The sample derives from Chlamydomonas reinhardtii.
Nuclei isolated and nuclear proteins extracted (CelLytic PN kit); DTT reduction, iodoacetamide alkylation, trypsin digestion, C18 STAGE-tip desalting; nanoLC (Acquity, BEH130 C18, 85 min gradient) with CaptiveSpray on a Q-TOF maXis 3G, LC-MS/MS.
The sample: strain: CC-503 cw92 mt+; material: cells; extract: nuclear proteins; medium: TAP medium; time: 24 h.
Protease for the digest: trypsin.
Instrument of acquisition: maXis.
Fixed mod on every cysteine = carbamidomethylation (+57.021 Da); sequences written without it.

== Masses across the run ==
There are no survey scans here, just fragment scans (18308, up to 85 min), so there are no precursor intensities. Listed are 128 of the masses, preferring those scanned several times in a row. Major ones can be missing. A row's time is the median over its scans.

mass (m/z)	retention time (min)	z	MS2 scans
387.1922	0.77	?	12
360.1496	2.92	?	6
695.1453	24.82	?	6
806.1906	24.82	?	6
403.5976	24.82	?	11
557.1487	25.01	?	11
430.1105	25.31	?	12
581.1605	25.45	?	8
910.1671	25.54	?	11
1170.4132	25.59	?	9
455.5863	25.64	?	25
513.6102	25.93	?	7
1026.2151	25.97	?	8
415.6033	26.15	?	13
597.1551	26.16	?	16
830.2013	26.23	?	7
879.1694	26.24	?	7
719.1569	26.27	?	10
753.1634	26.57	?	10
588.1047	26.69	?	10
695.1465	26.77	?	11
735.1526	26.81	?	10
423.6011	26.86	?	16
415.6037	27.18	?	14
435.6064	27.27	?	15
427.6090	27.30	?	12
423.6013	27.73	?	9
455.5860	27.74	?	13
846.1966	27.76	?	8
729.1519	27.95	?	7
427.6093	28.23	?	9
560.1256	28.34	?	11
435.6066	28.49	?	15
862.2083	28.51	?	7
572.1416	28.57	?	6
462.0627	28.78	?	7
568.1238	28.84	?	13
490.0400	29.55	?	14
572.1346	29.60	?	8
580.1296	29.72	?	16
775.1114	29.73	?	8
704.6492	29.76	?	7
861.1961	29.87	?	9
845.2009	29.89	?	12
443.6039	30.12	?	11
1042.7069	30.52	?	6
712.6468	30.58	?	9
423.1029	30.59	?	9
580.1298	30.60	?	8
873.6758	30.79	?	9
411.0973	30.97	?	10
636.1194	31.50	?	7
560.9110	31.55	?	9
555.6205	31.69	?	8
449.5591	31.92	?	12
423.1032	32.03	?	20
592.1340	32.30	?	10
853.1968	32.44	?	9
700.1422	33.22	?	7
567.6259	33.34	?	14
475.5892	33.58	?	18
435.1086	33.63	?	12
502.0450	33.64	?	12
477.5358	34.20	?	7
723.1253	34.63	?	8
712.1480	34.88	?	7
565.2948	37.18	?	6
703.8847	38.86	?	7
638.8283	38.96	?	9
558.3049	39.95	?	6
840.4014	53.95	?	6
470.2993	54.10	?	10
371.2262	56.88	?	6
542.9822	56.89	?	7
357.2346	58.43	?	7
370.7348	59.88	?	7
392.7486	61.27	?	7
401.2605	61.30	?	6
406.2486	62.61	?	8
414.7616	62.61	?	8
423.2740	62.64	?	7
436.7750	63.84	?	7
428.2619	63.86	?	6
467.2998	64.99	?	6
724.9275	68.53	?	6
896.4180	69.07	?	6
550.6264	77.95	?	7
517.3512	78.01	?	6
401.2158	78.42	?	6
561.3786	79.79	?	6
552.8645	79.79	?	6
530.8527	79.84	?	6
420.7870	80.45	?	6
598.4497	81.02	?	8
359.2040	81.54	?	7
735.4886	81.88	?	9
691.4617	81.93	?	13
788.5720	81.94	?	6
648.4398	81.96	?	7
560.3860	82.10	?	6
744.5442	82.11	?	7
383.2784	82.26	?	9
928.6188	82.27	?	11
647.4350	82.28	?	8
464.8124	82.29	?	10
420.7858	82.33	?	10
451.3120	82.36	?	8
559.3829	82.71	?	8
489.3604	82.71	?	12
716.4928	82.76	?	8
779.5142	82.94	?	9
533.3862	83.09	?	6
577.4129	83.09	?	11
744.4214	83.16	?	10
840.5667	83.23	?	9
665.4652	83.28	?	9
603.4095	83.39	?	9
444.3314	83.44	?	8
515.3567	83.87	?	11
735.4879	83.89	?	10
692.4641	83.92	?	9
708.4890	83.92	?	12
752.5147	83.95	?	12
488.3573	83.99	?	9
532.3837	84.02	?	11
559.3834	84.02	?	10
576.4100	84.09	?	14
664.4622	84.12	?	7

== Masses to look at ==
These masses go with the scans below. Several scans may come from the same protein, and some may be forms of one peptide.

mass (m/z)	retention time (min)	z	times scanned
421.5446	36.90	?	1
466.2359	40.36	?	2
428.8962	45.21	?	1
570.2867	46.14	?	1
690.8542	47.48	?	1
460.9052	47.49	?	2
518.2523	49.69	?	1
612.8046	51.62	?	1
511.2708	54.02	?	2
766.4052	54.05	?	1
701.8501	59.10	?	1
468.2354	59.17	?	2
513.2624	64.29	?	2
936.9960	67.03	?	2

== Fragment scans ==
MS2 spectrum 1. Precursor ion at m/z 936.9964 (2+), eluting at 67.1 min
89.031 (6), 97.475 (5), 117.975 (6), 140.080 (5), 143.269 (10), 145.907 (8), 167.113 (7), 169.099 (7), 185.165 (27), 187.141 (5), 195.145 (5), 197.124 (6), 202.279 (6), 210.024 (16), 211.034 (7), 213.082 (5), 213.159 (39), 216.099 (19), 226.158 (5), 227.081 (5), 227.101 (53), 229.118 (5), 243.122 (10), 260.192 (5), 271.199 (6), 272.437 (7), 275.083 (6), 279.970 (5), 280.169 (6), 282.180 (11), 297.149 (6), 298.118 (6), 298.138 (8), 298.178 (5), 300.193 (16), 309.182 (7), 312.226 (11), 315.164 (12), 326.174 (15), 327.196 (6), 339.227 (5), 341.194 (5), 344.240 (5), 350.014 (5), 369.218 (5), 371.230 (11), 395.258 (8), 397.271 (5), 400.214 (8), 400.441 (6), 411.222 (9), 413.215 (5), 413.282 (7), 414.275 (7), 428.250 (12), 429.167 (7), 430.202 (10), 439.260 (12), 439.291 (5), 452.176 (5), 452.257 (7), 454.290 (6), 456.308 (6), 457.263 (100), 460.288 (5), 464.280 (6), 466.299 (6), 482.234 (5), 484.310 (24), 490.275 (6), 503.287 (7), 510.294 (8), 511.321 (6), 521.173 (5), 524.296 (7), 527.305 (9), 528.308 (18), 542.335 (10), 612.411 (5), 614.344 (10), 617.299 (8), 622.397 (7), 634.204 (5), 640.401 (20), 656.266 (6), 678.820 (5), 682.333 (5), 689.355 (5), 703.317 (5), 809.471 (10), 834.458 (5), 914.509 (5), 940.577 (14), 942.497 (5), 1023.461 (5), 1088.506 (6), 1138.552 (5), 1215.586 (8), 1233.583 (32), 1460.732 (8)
Assignment: VIVTNLPLSCSWQDLK (0.99)
Assigned peaks: 185.165 is a2 | 213.159 is b2 | 260.192 is y2 | 312.226 is b3 | 315.164 is internal VTN | 395.258 is b4-H2O | 413.282 is b4 | 428.250 is internal IVTN | 503.287 is y4 | 510.294 is b5-NH3 | 617.299 is y10 2+ | 622.397 is b6-H2O | 640.401 is b6 | 689.355 is y5 | 1023.461 is y8 | 1215.586 is y10-H2O | 1233.583 is y10 | 1460.732 is y12

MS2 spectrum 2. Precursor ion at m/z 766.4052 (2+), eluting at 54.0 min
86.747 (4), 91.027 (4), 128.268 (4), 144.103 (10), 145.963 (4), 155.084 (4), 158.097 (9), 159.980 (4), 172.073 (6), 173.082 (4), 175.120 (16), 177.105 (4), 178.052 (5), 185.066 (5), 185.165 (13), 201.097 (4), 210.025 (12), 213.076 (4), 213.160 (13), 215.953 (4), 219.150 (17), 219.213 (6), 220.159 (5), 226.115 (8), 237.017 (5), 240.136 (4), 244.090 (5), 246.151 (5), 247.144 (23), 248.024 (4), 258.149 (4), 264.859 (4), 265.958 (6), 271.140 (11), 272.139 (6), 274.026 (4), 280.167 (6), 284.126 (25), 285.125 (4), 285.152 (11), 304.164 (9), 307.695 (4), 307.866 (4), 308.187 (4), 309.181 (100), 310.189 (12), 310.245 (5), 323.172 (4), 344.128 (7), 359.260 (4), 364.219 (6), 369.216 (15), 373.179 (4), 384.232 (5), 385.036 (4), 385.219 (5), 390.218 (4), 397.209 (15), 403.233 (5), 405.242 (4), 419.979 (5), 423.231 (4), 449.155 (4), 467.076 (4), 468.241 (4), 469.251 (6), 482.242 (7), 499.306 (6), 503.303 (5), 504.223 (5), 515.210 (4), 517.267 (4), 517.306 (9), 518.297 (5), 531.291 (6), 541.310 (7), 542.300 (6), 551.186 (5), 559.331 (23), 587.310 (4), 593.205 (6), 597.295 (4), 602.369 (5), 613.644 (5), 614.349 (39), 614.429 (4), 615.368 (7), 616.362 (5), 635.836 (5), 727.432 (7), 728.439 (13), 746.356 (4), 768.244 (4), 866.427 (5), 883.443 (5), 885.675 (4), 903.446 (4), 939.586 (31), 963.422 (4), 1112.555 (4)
Assignment: VFVGNLPMDVRER (0.90)
Assigned peaks: 175.120 is y1 | 219.150 is a2 | 247.144 is b2 | 304.164 is y2 | 385.219 is b4-H2O | 403.233 is b4 | 517.267 is b5 | 541.310 is y4-H2O | 542.300 is y4-NH3 | 559.331 is y4 | 1112.555 is y9-NH3

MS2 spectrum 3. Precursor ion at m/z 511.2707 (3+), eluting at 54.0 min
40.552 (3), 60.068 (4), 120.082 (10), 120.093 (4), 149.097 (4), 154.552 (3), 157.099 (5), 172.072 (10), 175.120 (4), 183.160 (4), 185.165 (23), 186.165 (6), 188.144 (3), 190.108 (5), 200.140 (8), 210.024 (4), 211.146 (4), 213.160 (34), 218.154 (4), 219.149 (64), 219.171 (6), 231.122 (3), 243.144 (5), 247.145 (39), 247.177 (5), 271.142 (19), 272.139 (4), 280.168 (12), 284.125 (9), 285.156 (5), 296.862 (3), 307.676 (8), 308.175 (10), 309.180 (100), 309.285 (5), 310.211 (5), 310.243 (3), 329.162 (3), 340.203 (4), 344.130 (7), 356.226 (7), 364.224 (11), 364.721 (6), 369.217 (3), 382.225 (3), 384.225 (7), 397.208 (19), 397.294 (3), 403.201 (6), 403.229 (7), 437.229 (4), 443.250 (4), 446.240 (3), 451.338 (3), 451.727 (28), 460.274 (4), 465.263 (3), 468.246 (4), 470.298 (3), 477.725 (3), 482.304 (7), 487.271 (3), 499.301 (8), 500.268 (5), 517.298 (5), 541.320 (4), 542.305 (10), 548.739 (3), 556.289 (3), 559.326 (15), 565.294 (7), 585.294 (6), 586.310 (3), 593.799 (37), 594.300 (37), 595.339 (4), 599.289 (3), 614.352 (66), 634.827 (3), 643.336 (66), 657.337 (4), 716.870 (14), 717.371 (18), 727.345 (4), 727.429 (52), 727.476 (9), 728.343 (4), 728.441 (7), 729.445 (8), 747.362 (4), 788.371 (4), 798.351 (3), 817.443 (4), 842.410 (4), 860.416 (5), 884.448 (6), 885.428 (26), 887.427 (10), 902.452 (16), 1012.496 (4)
Same neutral mass as scan 2, at another charge and at about the same time. Shared peaks include scan 2's b2, b4, y1 and y4.
Assignment: VFVGNLPMDVRER (0.99)
Assigned peaks: 120.082 is F immonium | 175.120 is y1 | 219.149 is a2 | 247.145 is b2 | 280.168 is y4 2+ | 285.156 is internal GNL | 384.225 is internal VGNL | 403.201 is y6 2+ | 403.229 is b4 | 451.727 is y7 2+ | 541.320 is y4-H2O | 542.305 is y4-NH3 | 556.289 is y9-H2O 2+ | 559.326 is y4 | 565.294 is y9 2+ | 585.294 is y10-NH3 2+ | 593.799 is y10 2+ | 594.300 is y10 2+ iso1 | 634.827 is y11-NH3 2+ | 643.336 is y11 2+ | 657.337 is y5-NH3 | 716.870 is y12 2+ | 717.371 is y12 2+ iso1 | 788.371 is y6-NH3 | 884.448 is y7-H2O | 885.428 is y7-NH3 | 902.452 is y7

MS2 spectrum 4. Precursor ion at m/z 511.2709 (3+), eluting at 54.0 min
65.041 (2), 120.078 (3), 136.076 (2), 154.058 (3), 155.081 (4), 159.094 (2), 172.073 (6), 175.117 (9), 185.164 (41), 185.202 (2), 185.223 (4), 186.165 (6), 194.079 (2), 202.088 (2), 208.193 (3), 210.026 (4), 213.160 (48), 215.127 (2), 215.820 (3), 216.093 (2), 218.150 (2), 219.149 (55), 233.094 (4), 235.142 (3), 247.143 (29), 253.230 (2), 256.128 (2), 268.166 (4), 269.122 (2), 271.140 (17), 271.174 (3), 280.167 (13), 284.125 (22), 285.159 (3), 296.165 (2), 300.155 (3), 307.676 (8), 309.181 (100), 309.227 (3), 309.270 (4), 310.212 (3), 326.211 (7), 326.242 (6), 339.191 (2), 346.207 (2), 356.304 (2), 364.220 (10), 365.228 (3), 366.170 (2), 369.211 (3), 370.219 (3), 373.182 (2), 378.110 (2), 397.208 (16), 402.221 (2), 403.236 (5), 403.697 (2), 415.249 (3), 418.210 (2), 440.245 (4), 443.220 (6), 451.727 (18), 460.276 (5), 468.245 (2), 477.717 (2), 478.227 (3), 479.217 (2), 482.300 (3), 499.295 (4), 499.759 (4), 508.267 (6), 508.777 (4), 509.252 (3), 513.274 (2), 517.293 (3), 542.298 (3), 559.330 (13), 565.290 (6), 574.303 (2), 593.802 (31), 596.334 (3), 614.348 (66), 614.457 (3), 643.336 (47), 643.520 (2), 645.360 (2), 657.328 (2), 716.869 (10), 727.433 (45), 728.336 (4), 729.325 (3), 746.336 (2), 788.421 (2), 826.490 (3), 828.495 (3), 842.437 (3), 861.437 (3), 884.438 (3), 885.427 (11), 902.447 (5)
The same precursor as scan 3 and at about the same time. The peaks in common include scan 3's y4, y4 2+, y7, y7 2+, y9 2+, y10 2+, y11 2+ and y12 2+.
Assignment: VFVGNLPMDVRER (0.99)
Assigned peaks: 120.078 is F immonium | 175.117 is y1 | 219.149 is a2 | 247.143 is b2 | 271.140 is internal VGN | 280.167 is y4 2+ | 346.207 is b3 | 403.236 is b4 | 418.210 is internal FVGN | 443.220 is y7-NH3 2+ | 451.727 is y7 2+ | 499.759 is y8-NH3 2+ | 508.267 is y8 2+ | 542.298 is y4-NH3 | 559.330 is y4 | 565.290 is y9 2+ | 593.802 is y10 2+ | 643.336 is y11 2+ | 657.328 is y5-NH3 | 716.869 is y12 2+ | 728.336 is internal PMDVRE | 884.438 is y7-H2O | 885.427 is y7-NH3 | 902.447 is y7

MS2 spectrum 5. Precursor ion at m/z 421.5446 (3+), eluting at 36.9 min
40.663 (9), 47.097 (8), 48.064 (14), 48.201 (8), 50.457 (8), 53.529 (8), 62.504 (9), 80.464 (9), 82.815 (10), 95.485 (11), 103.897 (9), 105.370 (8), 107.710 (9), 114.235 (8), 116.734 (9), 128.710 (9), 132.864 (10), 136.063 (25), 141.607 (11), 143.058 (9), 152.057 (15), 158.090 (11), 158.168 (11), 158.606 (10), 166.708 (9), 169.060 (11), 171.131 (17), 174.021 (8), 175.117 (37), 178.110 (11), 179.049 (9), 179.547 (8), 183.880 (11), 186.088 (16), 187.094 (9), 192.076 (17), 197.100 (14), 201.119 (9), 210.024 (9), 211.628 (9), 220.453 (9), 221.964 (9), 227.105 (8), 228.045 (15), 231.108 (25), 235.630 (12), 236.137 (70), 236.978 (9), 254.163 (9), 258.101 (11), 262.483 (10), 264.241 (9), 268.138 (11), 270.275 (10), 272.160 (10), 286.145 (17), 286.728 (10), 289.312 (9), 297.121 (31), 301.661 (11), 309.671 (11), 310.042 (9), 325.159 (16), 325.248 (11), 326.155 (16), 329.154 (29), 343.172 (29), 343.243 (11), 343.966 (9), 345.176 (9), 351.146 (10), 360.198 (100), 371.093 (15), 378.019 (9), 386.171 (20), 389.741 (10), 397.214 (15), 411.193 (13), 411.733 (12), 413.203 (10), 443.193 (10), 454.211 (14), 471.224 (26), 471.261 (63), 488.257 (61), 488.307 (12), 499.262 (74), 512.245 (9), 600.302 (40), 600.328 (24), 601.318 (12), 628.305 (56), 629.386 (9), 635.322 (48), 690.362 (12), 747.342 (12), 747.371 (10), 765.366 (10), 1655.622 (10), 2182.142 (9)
Assignment: GRDGIEFQGQR (0.99)
Assigned peaks: 158.090 is y1-NH3 | 175.117 is y1 | 197.100 is b2-NH3 | 329.154 is b3 | 343.172 is y3-NH3 | 360.198 is y3 | 386.171 is b4 | 471.224 is y4-NH3 | 488.257 is y4 | 499.262 is b5 | 628.305 is b6 | 635.322 is y5 | 747.342 is y6-NH3

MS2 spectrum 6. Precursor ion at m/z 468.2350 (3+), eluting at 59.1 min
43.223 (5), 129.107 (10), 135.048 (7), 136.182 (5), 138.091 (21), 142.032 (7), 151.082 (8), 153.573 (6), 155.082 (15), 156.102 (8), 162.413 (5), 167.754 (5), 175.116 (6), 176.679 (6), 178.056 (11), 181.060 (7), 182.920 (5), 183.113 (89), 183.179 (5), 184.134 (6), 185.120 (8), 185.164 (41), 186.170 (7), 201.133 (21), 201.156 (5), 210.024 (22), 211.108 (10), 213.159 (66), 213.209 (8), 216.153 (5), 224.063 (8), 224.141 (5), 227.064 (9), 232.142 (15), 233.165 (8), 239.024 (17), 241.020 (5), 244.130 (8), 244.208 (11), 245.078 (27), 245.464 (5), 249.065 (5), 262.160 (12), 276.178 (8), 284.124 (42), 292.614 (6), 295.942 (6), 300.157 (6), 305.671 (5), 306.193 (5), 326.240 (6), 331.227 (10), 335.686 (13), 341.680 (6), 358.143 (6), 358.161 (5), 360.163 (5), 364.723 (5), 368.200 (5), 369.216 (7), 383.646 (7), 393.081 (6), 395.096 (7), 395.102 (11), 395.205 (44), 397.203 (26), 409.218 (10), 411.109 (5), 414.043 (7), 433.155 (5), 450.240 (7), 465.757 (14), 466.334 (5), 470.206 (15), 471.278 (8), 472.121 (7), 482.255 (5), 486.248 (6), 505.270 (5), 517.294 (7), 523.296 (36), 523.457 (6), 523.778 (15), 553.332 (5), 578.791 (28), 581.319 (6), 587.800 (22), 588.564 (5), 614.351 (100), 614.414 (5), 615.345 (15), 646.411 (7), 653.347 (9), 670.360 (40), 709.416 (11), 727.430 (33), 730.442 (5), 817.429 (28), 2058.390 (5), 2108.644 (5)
Assignment: EVEDLFFKYGR (0.99)
Assigned peaks: 175.116 is y1 | 211.108 is b2-H2O | 232.142 is y2 | 335.686 is y5 2+ | 358.161 is b3 | 395.205 is y3 | 409.218 is y6 2+ | 465.757 is y7 2+ | 523.296 is y4 | 578.791 is y9-H2O 2+ | 587.800 is y9 2+ | 653.347 is y5-NH3 | 670.360 is y5 | 817.429 is y6

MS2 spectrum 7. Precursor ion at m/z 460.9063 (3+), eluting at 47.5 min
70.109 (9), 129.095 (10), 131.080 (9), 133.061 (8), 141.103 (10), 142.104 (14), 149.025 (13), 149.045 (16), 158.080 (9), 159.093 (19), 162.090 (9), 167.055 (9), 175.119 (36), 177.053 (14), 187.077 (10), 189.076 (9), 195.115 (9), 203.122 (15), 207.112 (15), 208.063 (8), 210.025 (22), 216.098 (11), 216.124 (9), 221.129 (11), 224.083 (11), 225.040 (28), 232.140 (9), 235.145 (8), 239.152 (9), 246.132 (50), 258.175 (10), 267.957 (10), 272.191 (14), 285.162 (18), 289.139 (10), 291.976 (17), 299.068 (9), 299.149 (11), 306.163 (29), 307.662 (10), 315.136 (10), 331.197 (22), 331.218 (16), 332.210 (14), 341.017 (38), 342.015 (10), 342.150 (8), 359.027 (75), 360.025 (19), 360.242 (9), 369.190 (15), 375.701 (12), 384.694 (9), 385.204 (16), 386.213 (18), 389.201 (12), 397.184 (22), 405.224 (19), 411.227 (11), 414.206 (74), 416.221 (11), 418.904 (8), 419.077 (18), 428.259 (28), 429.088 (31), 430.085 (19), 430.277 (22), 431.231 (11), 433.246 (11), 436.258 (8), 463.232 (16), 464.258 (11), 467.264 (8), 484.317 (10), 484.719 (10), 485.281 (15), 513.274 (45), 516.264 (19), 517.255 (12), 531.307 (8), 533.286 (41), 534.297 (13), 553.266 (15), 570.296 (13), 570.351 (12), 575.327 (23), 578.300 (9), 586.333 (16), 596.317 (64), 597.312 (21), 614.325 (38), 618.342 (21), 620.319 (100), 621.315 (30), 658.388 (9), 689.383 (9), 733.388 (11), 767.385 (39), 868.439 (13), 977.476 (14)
Assignment: RAGEVTFSQVMR (0.99)
Assigned peaks: 175.119 is y1 | 285.162 is b3 | 299.149 is b6-NH3 2+ | 306.163 is y2 | 307.662 is b6 2+ | 386.213 is a4 | 397.184 is b4-NH3 | 405.224 is y3 | 414.206 is b4 | 485.281 is a5 | 513.274 is b5 | 516.264 is y4-NH3 | 533.286 is y4 | 586.333 is a6 | 596.317 is b6-H2O | 614.325 is b6 | 620.319 is y5 | 767.385 is y6 | 868.439 is y7

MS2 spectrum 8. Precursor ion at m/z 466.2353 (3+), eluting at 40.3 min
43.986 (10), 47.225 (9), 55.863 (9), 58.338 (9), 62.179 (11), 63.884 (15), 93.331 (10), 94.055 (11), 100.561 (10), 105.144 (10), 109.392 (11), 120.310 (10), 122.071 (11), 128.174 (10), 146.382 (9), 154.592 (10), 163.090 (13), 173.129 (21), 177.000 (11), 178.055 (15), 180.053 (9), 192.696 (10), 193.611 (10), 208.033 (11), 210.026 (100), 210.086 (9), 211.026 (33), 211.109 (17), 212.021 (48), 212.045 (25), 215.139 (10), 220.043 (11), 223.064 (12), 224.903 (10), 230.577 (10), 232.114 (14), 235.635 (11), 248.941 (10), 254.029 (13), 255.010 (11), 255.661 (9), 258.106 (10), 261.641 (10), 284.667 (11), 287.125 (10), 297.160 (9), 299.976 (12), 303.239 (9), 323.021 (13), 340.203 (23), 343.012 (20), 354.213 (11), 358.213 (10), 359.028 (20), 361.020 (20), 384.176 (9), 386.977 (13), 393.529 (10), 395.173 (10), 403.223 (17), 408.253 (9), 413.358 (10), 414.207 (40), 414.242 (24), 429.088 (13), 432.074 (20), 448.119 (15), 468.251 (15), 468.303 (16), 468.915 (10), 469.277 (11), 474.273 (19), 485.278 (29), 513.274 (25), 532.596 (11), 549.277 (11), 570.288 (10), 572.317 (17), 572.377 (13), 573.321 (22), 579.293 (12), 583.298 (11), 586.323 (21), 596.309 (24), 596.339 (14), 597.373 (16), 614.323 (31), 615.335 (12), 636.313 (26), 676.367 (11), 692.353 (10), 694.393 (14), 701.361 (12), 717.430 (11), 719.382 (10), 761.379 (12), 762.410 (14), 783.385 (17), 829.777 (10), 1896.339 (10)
Relative to scan 7, the neutral mass is about 15.99 Da heavier. Shared peaks include that scan's b4, b5 and b6. Shifted by that mass: scan 7's y4 to 549.277, y5 to 636.313, y6 to 783.385.
Assignment: RAGEVTFSQVM[Oxidation]R (0.90)
Assigned peaks: 414.207 is b4 | 485.278 is a5 | 513.274 is b5 | 549.277 is y4 | 586.323 is a6 | 596.309 is b6-H2O | 614.323 is b6 | 636.313 is y5 | 719.382 is y6-CH4SO | 761.379 is b7 | 783.385 is y6

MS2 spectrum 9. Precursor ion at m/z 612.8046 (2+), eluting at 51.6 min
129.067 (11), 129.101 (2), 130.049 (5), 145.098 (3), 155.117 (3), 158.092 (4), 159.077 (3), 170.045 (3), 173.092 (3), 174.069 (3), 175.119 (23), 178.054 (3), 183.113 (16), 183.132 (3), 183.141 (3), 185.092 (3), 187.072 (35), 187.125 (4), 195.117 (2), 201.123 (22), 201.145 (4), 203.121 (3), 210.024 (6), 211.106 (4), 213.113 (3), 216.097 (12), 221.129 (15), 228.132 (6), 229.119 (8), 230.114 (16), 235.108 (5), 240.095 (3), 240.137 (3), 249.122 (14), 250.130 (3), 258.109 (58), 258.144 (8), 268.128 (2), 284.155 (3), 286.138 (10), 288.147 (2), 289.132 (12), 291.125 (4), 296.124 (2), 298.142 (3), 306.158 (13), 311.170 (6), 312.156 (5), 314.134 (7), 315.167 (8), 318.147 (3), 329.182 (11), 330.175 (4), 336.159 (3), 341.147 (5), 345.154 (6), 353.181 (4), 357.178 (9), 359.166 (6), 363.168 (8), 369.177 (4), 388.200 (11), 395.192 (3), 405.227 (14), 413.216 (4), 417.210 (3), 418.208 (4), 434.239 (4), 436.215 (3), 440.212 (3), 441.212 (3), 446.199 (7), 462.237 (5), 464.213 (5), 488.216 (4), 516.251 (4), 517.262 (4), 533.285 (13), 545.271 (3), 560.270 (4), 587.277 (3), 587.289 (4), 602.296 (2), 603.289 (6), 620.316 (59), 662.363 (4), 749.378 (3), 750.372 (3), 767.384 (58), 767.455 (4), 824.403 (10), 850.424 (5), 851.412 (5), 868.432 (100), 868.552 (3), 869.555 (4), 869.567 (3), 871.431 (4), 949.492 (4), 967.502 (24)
Compared with scan 7, this peptide measures about 156.10 Da lighter. Recurring here: that scan's y1, y2, y3, y4, y5, y6 and y7. Shifted by that mass: scan 7's b4 to 258.109 (b3 here), b5 to 357.178 (b4 here).
Assignment: AGEVTFSQVMR (0.99)
Assigned peaks: 129.067 is b2 | 158.092 is y1-NH3 | 159.077 is internal GE-CO | 175.119 is y1 | 183.113 is internal VT-H2O | 187.072 is internal GE | 201.123 is internal VT | 211.106 is internal EV-H2O | 216.097 is internal SQ | 221.129 is internal TF-CO | 228.132 is internal QV | 229.119 is internal EV | 230.114 is a3 | 235.108 is internal FS | 240.095 is b3-H2O | 249.122 is internal TF | 258.109 is b3 | 268.128 is internal GEV-H2O | 286.138 is internal GEV | 288.147 is y2-H2O | 289.132 is y2-NH3 | 306.158 is y2 | 315.167 is internal SQV | 329.182 is a4 | 345.154 is internal FSQ-H2O | 357.178 is b4 | 363.168 is internal FSQ | 388.200 is y3-NH3 | 405.227 is y3 | 440.212 is b5-H2O | 462.237 is internal FSQV | 464.213 is internal TFSQ | 516.251 is y4-NH3 | 533.285 is y4 | 587.277 is b6-H2O | 603.289 is y5-NH3 | 620.316 is y5 | 749.378 is y6-H2O | 767.384 is y6 | 850.424 is y7-H2O | 851.412 is y7-NH3 | 868.432 is y7 | 949.492 is y8-H2O | 967.502 is y8

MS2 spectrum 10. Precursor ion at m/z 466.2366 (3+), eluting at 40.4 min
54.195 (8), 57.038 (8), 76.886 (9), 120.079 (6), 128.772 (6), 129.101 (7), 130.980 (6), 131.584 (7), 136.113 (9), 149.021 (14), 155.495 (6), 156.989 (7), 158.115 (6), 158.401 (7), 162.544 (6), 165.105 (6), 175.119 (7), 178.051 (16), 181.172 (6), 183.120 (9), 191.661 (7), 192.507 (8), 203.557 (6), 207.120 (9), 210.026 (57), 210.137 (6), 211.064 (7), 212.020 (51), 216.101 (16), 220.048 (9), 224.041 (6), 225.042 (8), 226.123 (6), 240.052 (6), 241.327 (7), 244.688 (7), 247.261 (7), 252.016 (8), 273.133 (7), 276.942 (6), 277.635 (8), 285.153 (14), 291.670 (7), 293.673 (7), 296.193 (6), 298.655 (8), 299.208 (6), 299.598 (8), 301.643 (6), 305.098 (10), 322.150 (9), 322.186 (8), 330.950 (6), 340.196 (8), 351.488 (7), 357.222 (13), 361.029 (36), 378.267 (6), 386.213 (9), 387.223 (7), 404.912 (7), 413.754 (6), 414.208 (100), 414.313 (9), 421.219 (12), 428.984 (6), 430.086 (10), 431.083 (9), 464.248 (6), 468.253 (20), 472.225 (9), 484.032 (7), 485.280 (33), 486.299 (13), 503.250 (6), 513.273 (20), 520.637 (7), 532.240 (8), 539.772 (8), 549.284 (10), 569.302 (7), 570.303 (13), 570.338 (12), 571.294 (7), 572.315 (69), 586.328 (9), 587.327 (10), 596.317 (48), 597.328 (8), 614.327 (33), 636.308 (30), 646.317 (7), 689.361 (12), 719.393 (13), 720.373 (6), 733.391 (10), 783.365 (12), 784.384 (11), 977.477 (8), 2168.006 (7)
The same precursor as scan 8 and at about the same time. Recurring here: scan 8's b4, b5, b6, y4 and y5.
Assignment: RAGEVTFSQVM[Oxidation]R (0.99)
Assigned peaks: 120.079 is F immonium | 175.119 is y1 | 210.137 is b2-H2O | 298.655 is b6-H2O 2+ | 322.150 is y2 | 357.222 is y3-CH4SO | 386.213 is a4 | 414.208 is b4 | 421.219 is y3 | 485.280 is a5 | 513.273 is b5 | 549.284 is y4 | 572.315 is y5-CH4SO | 586.328 is a6 | 596.317 is b6-H2O | 614.327 is b6 | 636.308 is y5 | 783.365 is y6

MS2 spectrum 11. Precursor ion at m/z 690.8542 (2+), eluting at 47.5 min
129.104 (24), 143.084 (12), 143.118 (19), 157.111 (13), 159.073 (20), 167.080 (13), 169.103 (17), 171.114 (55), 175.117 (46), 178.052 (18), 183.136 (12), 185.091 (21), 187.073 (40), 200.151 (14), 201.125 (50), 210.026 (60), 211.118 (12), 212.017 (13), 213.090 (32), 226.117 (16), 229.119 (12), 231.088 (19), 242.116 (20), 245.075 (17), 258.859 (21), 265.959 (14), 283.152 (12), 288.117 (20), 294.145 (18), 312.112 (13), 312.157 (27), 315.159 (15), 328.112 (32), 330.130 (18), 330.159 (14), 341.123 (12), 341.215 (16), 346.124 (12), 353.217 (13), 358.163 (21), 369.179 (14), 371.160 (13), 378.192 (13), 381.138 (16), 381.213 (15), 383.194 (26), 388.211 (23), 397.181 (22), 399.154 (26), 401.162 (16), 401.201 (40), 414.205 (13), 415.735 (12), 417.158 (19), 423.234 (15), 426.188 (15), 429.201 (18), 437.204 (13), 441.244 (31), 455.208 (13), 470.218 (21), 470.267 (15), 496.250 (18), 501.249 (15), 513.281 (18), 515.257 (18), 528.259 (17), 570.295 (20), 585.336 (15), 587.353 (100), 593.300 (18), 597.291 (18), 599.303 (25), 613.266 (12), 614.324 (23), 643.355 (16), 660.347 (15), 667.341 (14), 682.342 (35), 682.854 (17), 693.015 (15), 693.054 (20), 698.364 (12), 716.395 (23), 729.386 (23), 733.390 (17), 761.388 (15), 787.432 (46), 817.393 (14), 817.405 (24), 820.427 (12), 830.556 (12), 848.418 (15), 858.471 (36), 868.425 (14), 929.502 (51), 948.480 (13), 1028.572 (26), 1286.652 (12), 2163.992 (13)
The same neutral mass as scan 7, at another charge and at about the same time. Recurring here: scan 7's b4, b6, y1 and y7.
Assignment: RAGEVTFSQVMR (0.90)
Assigned peaks: 175.117 is y1 | 200.151 is a2 | 211.118 is b2-NH3 | 397.181 is b4-NH3 | 414.205 is b4 | 496.250 is b5-NH3 | 597.291 is b6-NH3 | 614.324 is b6 | 682.342 is prec-NH3 2+ | 733.390 is a7 | 761.388 is b7 | 820.427 is a8 | 848.418 is b8 | 868.425 is y7

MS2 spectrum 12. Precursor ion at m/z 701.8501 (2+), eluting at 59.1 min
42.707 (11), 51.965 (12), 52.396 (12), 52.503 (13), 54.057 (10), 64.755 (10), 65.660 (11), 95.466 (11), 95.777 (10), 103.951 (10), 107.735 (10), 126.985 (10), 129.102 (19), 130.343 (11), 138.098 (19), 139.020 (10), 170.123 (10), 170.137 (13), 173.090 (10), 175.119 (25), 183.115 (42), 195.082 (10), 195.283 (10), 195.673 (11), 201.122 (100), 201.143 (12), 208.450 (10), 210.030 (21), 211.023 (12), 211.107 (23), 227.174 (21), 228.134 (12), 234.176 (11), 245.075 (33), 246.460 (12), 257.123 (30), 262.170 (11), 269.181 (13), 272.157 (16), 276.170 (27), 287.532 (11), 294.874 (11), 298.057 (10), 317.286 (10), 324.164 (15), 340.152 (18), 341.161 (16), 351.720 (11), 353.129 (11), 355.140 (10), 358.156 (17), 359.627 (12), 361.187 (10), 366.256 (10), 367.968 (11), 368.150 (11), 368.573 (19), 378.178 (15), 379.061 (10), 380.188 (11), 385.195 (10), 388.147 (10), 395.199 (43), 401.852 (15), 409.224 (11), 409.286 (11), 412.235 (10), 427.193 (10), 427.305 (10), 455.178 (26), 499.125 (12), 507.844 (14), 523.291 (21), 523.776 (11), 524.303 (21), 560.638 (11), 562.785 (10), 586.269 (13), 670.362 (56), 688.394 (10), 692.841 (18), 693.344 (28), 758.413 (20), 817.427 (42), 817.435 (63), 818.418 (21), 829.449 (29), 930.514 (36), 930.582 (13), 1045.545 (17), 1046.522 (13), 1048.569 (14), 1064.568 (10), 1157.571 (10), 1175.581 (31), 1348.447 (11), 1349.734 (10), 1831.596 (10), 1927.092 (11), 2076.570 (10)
The same neutral mass as scan 6, in a different charge state and at about the same time. The peaks in common include scan 6's b3, y1, y3, y4, y5, y6 and y6 2+.
Assignment: EVEDLFFKYGR (0.99)
Assigned peaks: 175.119 is y1 | 201.122 is a2 | 211.107 is b2-H2O | 340.152 is b3-H2O | 358.156 is b3 | 378.178 is y3-NH3 | 395.199 is y3 | 409.224 is y6 2+ | 455.178 is b4-H2O | 523.291 is y4 | 586.269 is b5 | 670.362 is y5 | 692.841 is prec-H2O 2+ | 693.344 is prec-NH3 2+ | 817.435 is y6 | 930.514 is y7 | 1045.545 is y8 | 1157.571 is y9-NH3

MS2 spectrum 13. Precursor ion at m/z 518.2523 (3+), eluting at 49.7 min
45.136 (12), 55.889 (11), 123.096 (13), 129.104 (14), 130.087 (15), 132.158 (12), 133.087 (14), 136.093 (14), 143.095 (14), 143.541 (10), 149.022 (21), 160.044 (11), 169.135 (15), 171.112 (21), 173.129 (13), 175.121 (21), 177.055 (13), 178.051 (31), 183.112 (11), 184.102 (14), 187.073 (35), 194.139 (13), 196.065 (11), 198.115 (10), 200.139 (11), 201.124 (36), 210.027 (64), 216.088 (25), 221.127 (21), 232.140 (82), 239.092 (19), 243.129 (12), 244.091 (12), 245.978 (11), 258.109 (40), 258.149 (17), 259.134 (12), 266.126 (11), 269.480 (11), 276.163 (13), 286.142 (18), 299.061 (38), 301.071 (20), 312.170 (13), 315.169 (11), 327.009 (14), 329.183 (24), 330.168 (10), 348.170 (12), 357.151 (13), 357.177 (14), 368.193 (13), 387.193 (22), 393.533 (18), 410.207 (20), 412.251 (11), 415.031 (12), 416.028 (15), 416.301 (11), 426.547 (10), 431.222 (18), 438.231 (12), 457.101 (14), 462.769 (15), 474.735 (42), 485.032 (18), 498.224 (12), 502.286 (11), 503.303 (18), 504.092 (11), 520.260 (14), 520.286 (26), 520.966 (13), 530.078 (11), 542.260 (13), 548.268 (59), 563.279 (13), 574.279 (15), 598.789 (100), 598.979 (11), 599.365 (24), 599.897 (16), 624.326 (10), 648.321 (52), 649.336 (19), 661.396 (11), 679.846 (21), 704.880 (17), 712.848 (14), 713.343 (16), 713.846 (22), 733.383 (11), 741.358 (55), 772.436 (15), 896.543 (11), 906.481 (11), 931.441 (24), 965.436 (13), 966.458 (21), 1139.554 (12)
Relative to scan 9, the neutral mass is about 328.14 Da heavier. Recurring here: scan 9's b3, b4 and y1. Moved by the same mass: that scan's y3 to 733.383 (y6 here).
Assignment: AGEVTFSQVMRDGR (0.99)
Assigned peaks: 175.121 is y1 | 232.140 is y2 | 243.129 is y4-H2O 2+ | 258.109 is b3 | 329.183 is a4 | 330.168 is internal EVT | 357.177 is b4 | 431.222 is y7 2+ | 474.735 is y8 2+ | 548.268 is y9 2+ | 598.789 is y10 2+ | 648.321 is y11 2+ | 712.848 is y12 2+ | 733.383 is y6 | 741.358 is y13 2+ | 931.441 is y8-NH3

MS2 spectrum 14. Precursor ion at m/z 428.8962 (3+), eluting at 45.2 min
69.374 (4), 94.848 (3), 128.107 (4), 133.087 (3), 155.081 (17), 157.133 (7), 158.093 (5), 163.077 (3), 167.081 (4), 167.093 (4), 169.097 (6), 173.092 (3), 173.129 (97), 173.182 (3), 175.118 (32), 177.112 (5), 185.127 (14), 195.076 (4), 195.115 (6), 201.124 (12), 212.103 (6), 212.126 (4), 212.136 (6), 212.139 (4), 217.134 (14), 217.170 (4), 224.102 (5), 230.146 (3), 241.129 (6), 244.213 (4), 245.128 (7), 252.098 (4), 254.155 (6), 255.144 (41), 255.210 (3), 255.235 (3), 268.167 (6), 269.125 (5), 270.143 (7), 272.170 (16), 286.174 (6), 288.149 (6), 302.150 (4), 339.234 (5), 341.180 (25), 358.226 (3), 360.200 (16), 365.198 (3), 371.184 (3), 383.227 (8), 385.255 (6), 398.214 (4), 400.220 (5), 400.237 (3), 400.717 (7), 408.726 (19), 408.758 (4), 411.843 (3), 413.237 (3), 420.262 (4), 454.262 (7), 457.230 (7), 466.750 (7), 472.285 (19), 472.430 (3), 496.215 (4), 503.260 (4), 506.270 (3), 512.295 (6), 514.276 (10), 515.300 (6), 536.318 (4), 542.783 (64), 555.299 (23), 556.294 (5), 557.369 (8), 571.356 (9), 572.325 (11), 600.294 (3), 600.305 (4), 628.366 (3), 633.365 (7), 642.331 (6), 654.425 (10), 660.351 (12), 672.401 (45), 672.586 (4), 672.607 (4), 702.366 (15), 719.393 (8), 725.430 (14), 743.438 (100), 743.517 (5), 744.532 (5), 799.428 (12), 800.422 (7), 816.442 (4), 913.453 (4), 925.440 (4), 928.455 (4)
Assignment: SLGPNPFGPSRR (0.99)
Assigned peaks: 158.093 is y1-NH3 | 173.129 is a2 | 175.118 is y1 | 201.124 is b2 | 230.146 is a3 | 268.167 is internal LGP | 269.125 is internal GPN | 302.150 is internal PFG | 360.200 is y6 2+ | 398.214 is internal GPSR | 400.237 is y3-H2O | 408.726 is y7 2+ | 457.230 is y8-NH3 2+ | 514.276 is y9 2+ | 515.300 is y4 | 542.783 is y10 2+ | 555.299 is y5-NH3 | 572.325 is y5 | 642.331 is internal PFGPSR | 702.366 is y6-NH3 | 719.393 is y6 | 799.428 is y7-NH3 | 816.442 is y7 | 913.453 is y8-NH3

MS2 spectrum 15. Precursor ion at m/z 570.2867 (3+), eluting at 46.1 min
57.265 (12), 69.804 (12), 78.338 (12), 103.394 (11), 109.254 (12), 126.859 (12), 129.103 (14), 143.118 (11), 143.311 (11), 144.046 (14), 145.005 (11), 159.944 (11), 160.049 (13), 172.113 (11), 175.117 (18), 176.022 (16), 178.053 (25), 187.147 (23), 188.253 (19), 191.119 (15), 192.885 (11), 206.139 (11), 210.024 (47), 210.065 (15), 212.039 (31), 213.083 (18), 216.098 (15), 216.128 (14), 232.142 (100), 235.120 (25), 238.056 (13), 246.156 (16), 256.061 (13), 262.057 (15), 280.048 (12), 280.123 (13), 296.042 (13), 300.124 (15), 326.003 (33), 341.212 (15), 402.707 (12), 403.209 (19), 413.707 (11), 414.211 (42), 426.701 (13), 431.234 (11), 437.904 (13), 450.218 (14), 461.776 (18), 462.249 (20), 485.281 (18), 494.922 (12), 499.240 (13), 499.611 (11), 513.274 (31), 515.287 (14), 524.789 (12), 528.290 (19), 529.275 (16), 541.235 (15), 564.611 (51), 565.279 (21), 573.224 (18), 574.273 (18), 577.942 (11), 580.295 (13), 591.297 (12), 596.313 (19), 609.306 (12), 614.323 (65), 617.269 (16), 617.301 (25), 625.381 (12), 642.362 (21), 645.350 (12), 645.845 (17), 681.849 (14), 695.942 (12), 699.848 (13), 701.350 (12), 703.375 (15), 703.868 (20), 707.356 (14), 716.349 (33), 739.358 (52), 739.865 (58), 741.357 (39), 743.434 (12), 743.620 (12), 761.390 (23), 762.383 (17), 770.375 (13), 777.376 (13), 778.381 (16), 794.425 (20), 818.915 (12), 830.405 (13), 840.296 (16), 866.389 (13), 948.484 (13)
Relative to scan 13, this peptide measures about 156.10 Da heavier. The peaks in common include that scan's y1, y2 and y13 2+. Shifted by that mass: that scan's b3 to 414.211 (b4 here), b4 to 513.274 (b5 here).
Assignment: RAGEVTFSQVMRDGR (0.90)
Assigned peaks: 175.117 is y1 | 232.142 is y2 | 414.211 is b4 | 485.281 is a5 | 513.274 is b5 | 529.275 is b10-H2O 2+ | 564.611 is prec-NH3 3+ | 596.313 is b6-H2O | 614.323 is b6 | 617.269 is y5-NH3 | 681.849 is b12 2+ | 716.349 is y6-NH3 | 739.358 is b13 2+ | 739.865 is b13 2+ iso1 | 741.357 is y13 2+ | 761.390 is b7 | 830.405 is b8-H2O

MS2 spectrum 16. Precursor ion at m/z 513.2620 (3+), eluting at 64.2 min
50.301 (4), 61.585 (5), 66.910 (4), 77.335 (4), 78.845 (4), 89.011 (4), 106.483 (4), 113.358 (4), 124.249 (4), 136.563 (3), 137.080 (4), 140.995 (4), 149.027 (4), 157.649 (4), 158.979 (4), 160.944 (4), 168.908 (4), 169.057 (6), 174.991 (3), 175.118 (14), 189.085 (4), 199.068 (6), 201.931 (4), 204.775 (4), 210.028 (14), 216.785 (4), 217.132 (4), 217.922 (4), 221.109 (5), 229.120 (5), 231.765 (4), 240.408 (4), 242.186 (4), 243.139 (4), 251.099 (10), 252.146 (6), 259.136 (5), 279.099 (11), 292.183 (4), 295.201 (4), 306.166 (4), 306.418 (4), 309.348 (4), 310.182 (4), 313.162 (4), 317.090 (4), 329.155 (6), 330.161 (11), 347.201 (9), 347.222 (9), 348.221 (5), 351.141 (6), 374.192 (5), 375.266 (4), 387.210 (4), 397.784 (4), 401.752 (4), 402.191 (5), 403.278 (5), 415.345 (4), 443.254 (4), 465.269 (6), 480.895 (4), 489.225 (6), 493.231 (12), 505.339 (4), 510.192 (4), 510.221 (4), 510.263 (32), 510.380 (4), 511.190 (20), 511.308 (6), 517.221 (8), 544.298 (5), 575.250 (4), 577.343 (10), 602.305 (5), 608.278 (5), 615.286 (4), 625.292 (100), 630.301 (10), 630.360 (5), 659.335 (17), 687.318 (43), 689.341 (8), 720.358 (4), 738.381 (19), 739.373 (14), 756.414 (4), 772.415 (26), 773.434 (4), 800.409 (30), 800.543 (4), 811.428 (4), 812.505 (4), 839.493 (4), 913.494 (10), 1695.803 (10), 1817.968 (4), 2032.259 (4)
Assignment: DGRGMLGLIDYATR (0.99)
Assigned peaks: 175.118 is y1 | 259.136 is y2-NH3 | 329.155 is b3 | 347.201 is y3 | 402.191 is internal GRGM | 489.225 is a5 | 493.231 is y4-NH3 | 510.263 is y4 | 517.221 is b5 | 602.305 is a6 | 608.278 is y5-NH3 | 625.292 is y5 | 630.301 is b6 | 687.318 is b7 | 720.358 is y6-H2O | 738.381 is y6 | 772.415 is a8 | 800.409 is b8 | 913.494 is b9

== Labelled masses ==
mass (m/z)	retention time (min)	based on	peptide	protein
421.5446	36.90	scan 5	GRDGIEFQGQR	RRM domain-containing protein (A8HQ72)
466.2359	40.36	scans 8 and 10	RAGEVTFSQVM[Oxidation]R	RRM domain-containing protein (A8HQ72)
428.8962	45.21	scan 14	SLGPNPFGPSRR	RRM domain-containing protein (A8HQ72)
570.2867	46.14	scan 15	RAGEVTFSQVMRDGR	RRM domain-containing protein (A8HQ72)
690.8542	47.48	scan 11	RAGEVTFSQVMR	RRM domain-containing protein (A8HQ72)
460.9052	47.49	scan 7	RAGEVTFSQVMR	RRM domain-containing protein (A8HQ72)
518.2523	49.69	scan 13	AGEVTFSQVMRDGR	RRM domain-containing protein (A8HQ72)
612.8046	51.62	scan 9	AGEVTFSQVMR	RRM domain-containing protein (A8HQ72)
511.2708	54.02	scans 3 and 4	VFVGNLPMDVRER	RRM domain-containing protein (A8HQ72)
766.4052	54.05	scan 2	VFVGNLPMDVRER	RRM domain-containing protein (A8HQ72)
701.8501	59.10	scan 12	EVEDLFFKYGR	RRM domain-containing protein (A8HQ72)
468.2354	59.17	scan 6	EVEDLFFKYGR	RRM domain-containing protein (A8HQ72)
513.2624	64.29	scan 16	DGRGMLGLIDYATR	RRM domain-containing protein (A8HQ72)
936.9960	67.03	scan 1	VIVTNLPLSCSWQDLK	RRM domain-containing protein (A8HQ72)

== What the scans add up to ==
- Scans 1, 2, 3, 4, 5, 6, 7, 8, 9, 10, 11, 12, 13, 14, 15 and 16: 10 peptides of RRM domain-containing protein (CHLRE_01g026450v5, A8HQ72). These scans cover residues 6-29, 61-71, 155-166, 171-186 and 191-216 of its 338 residues.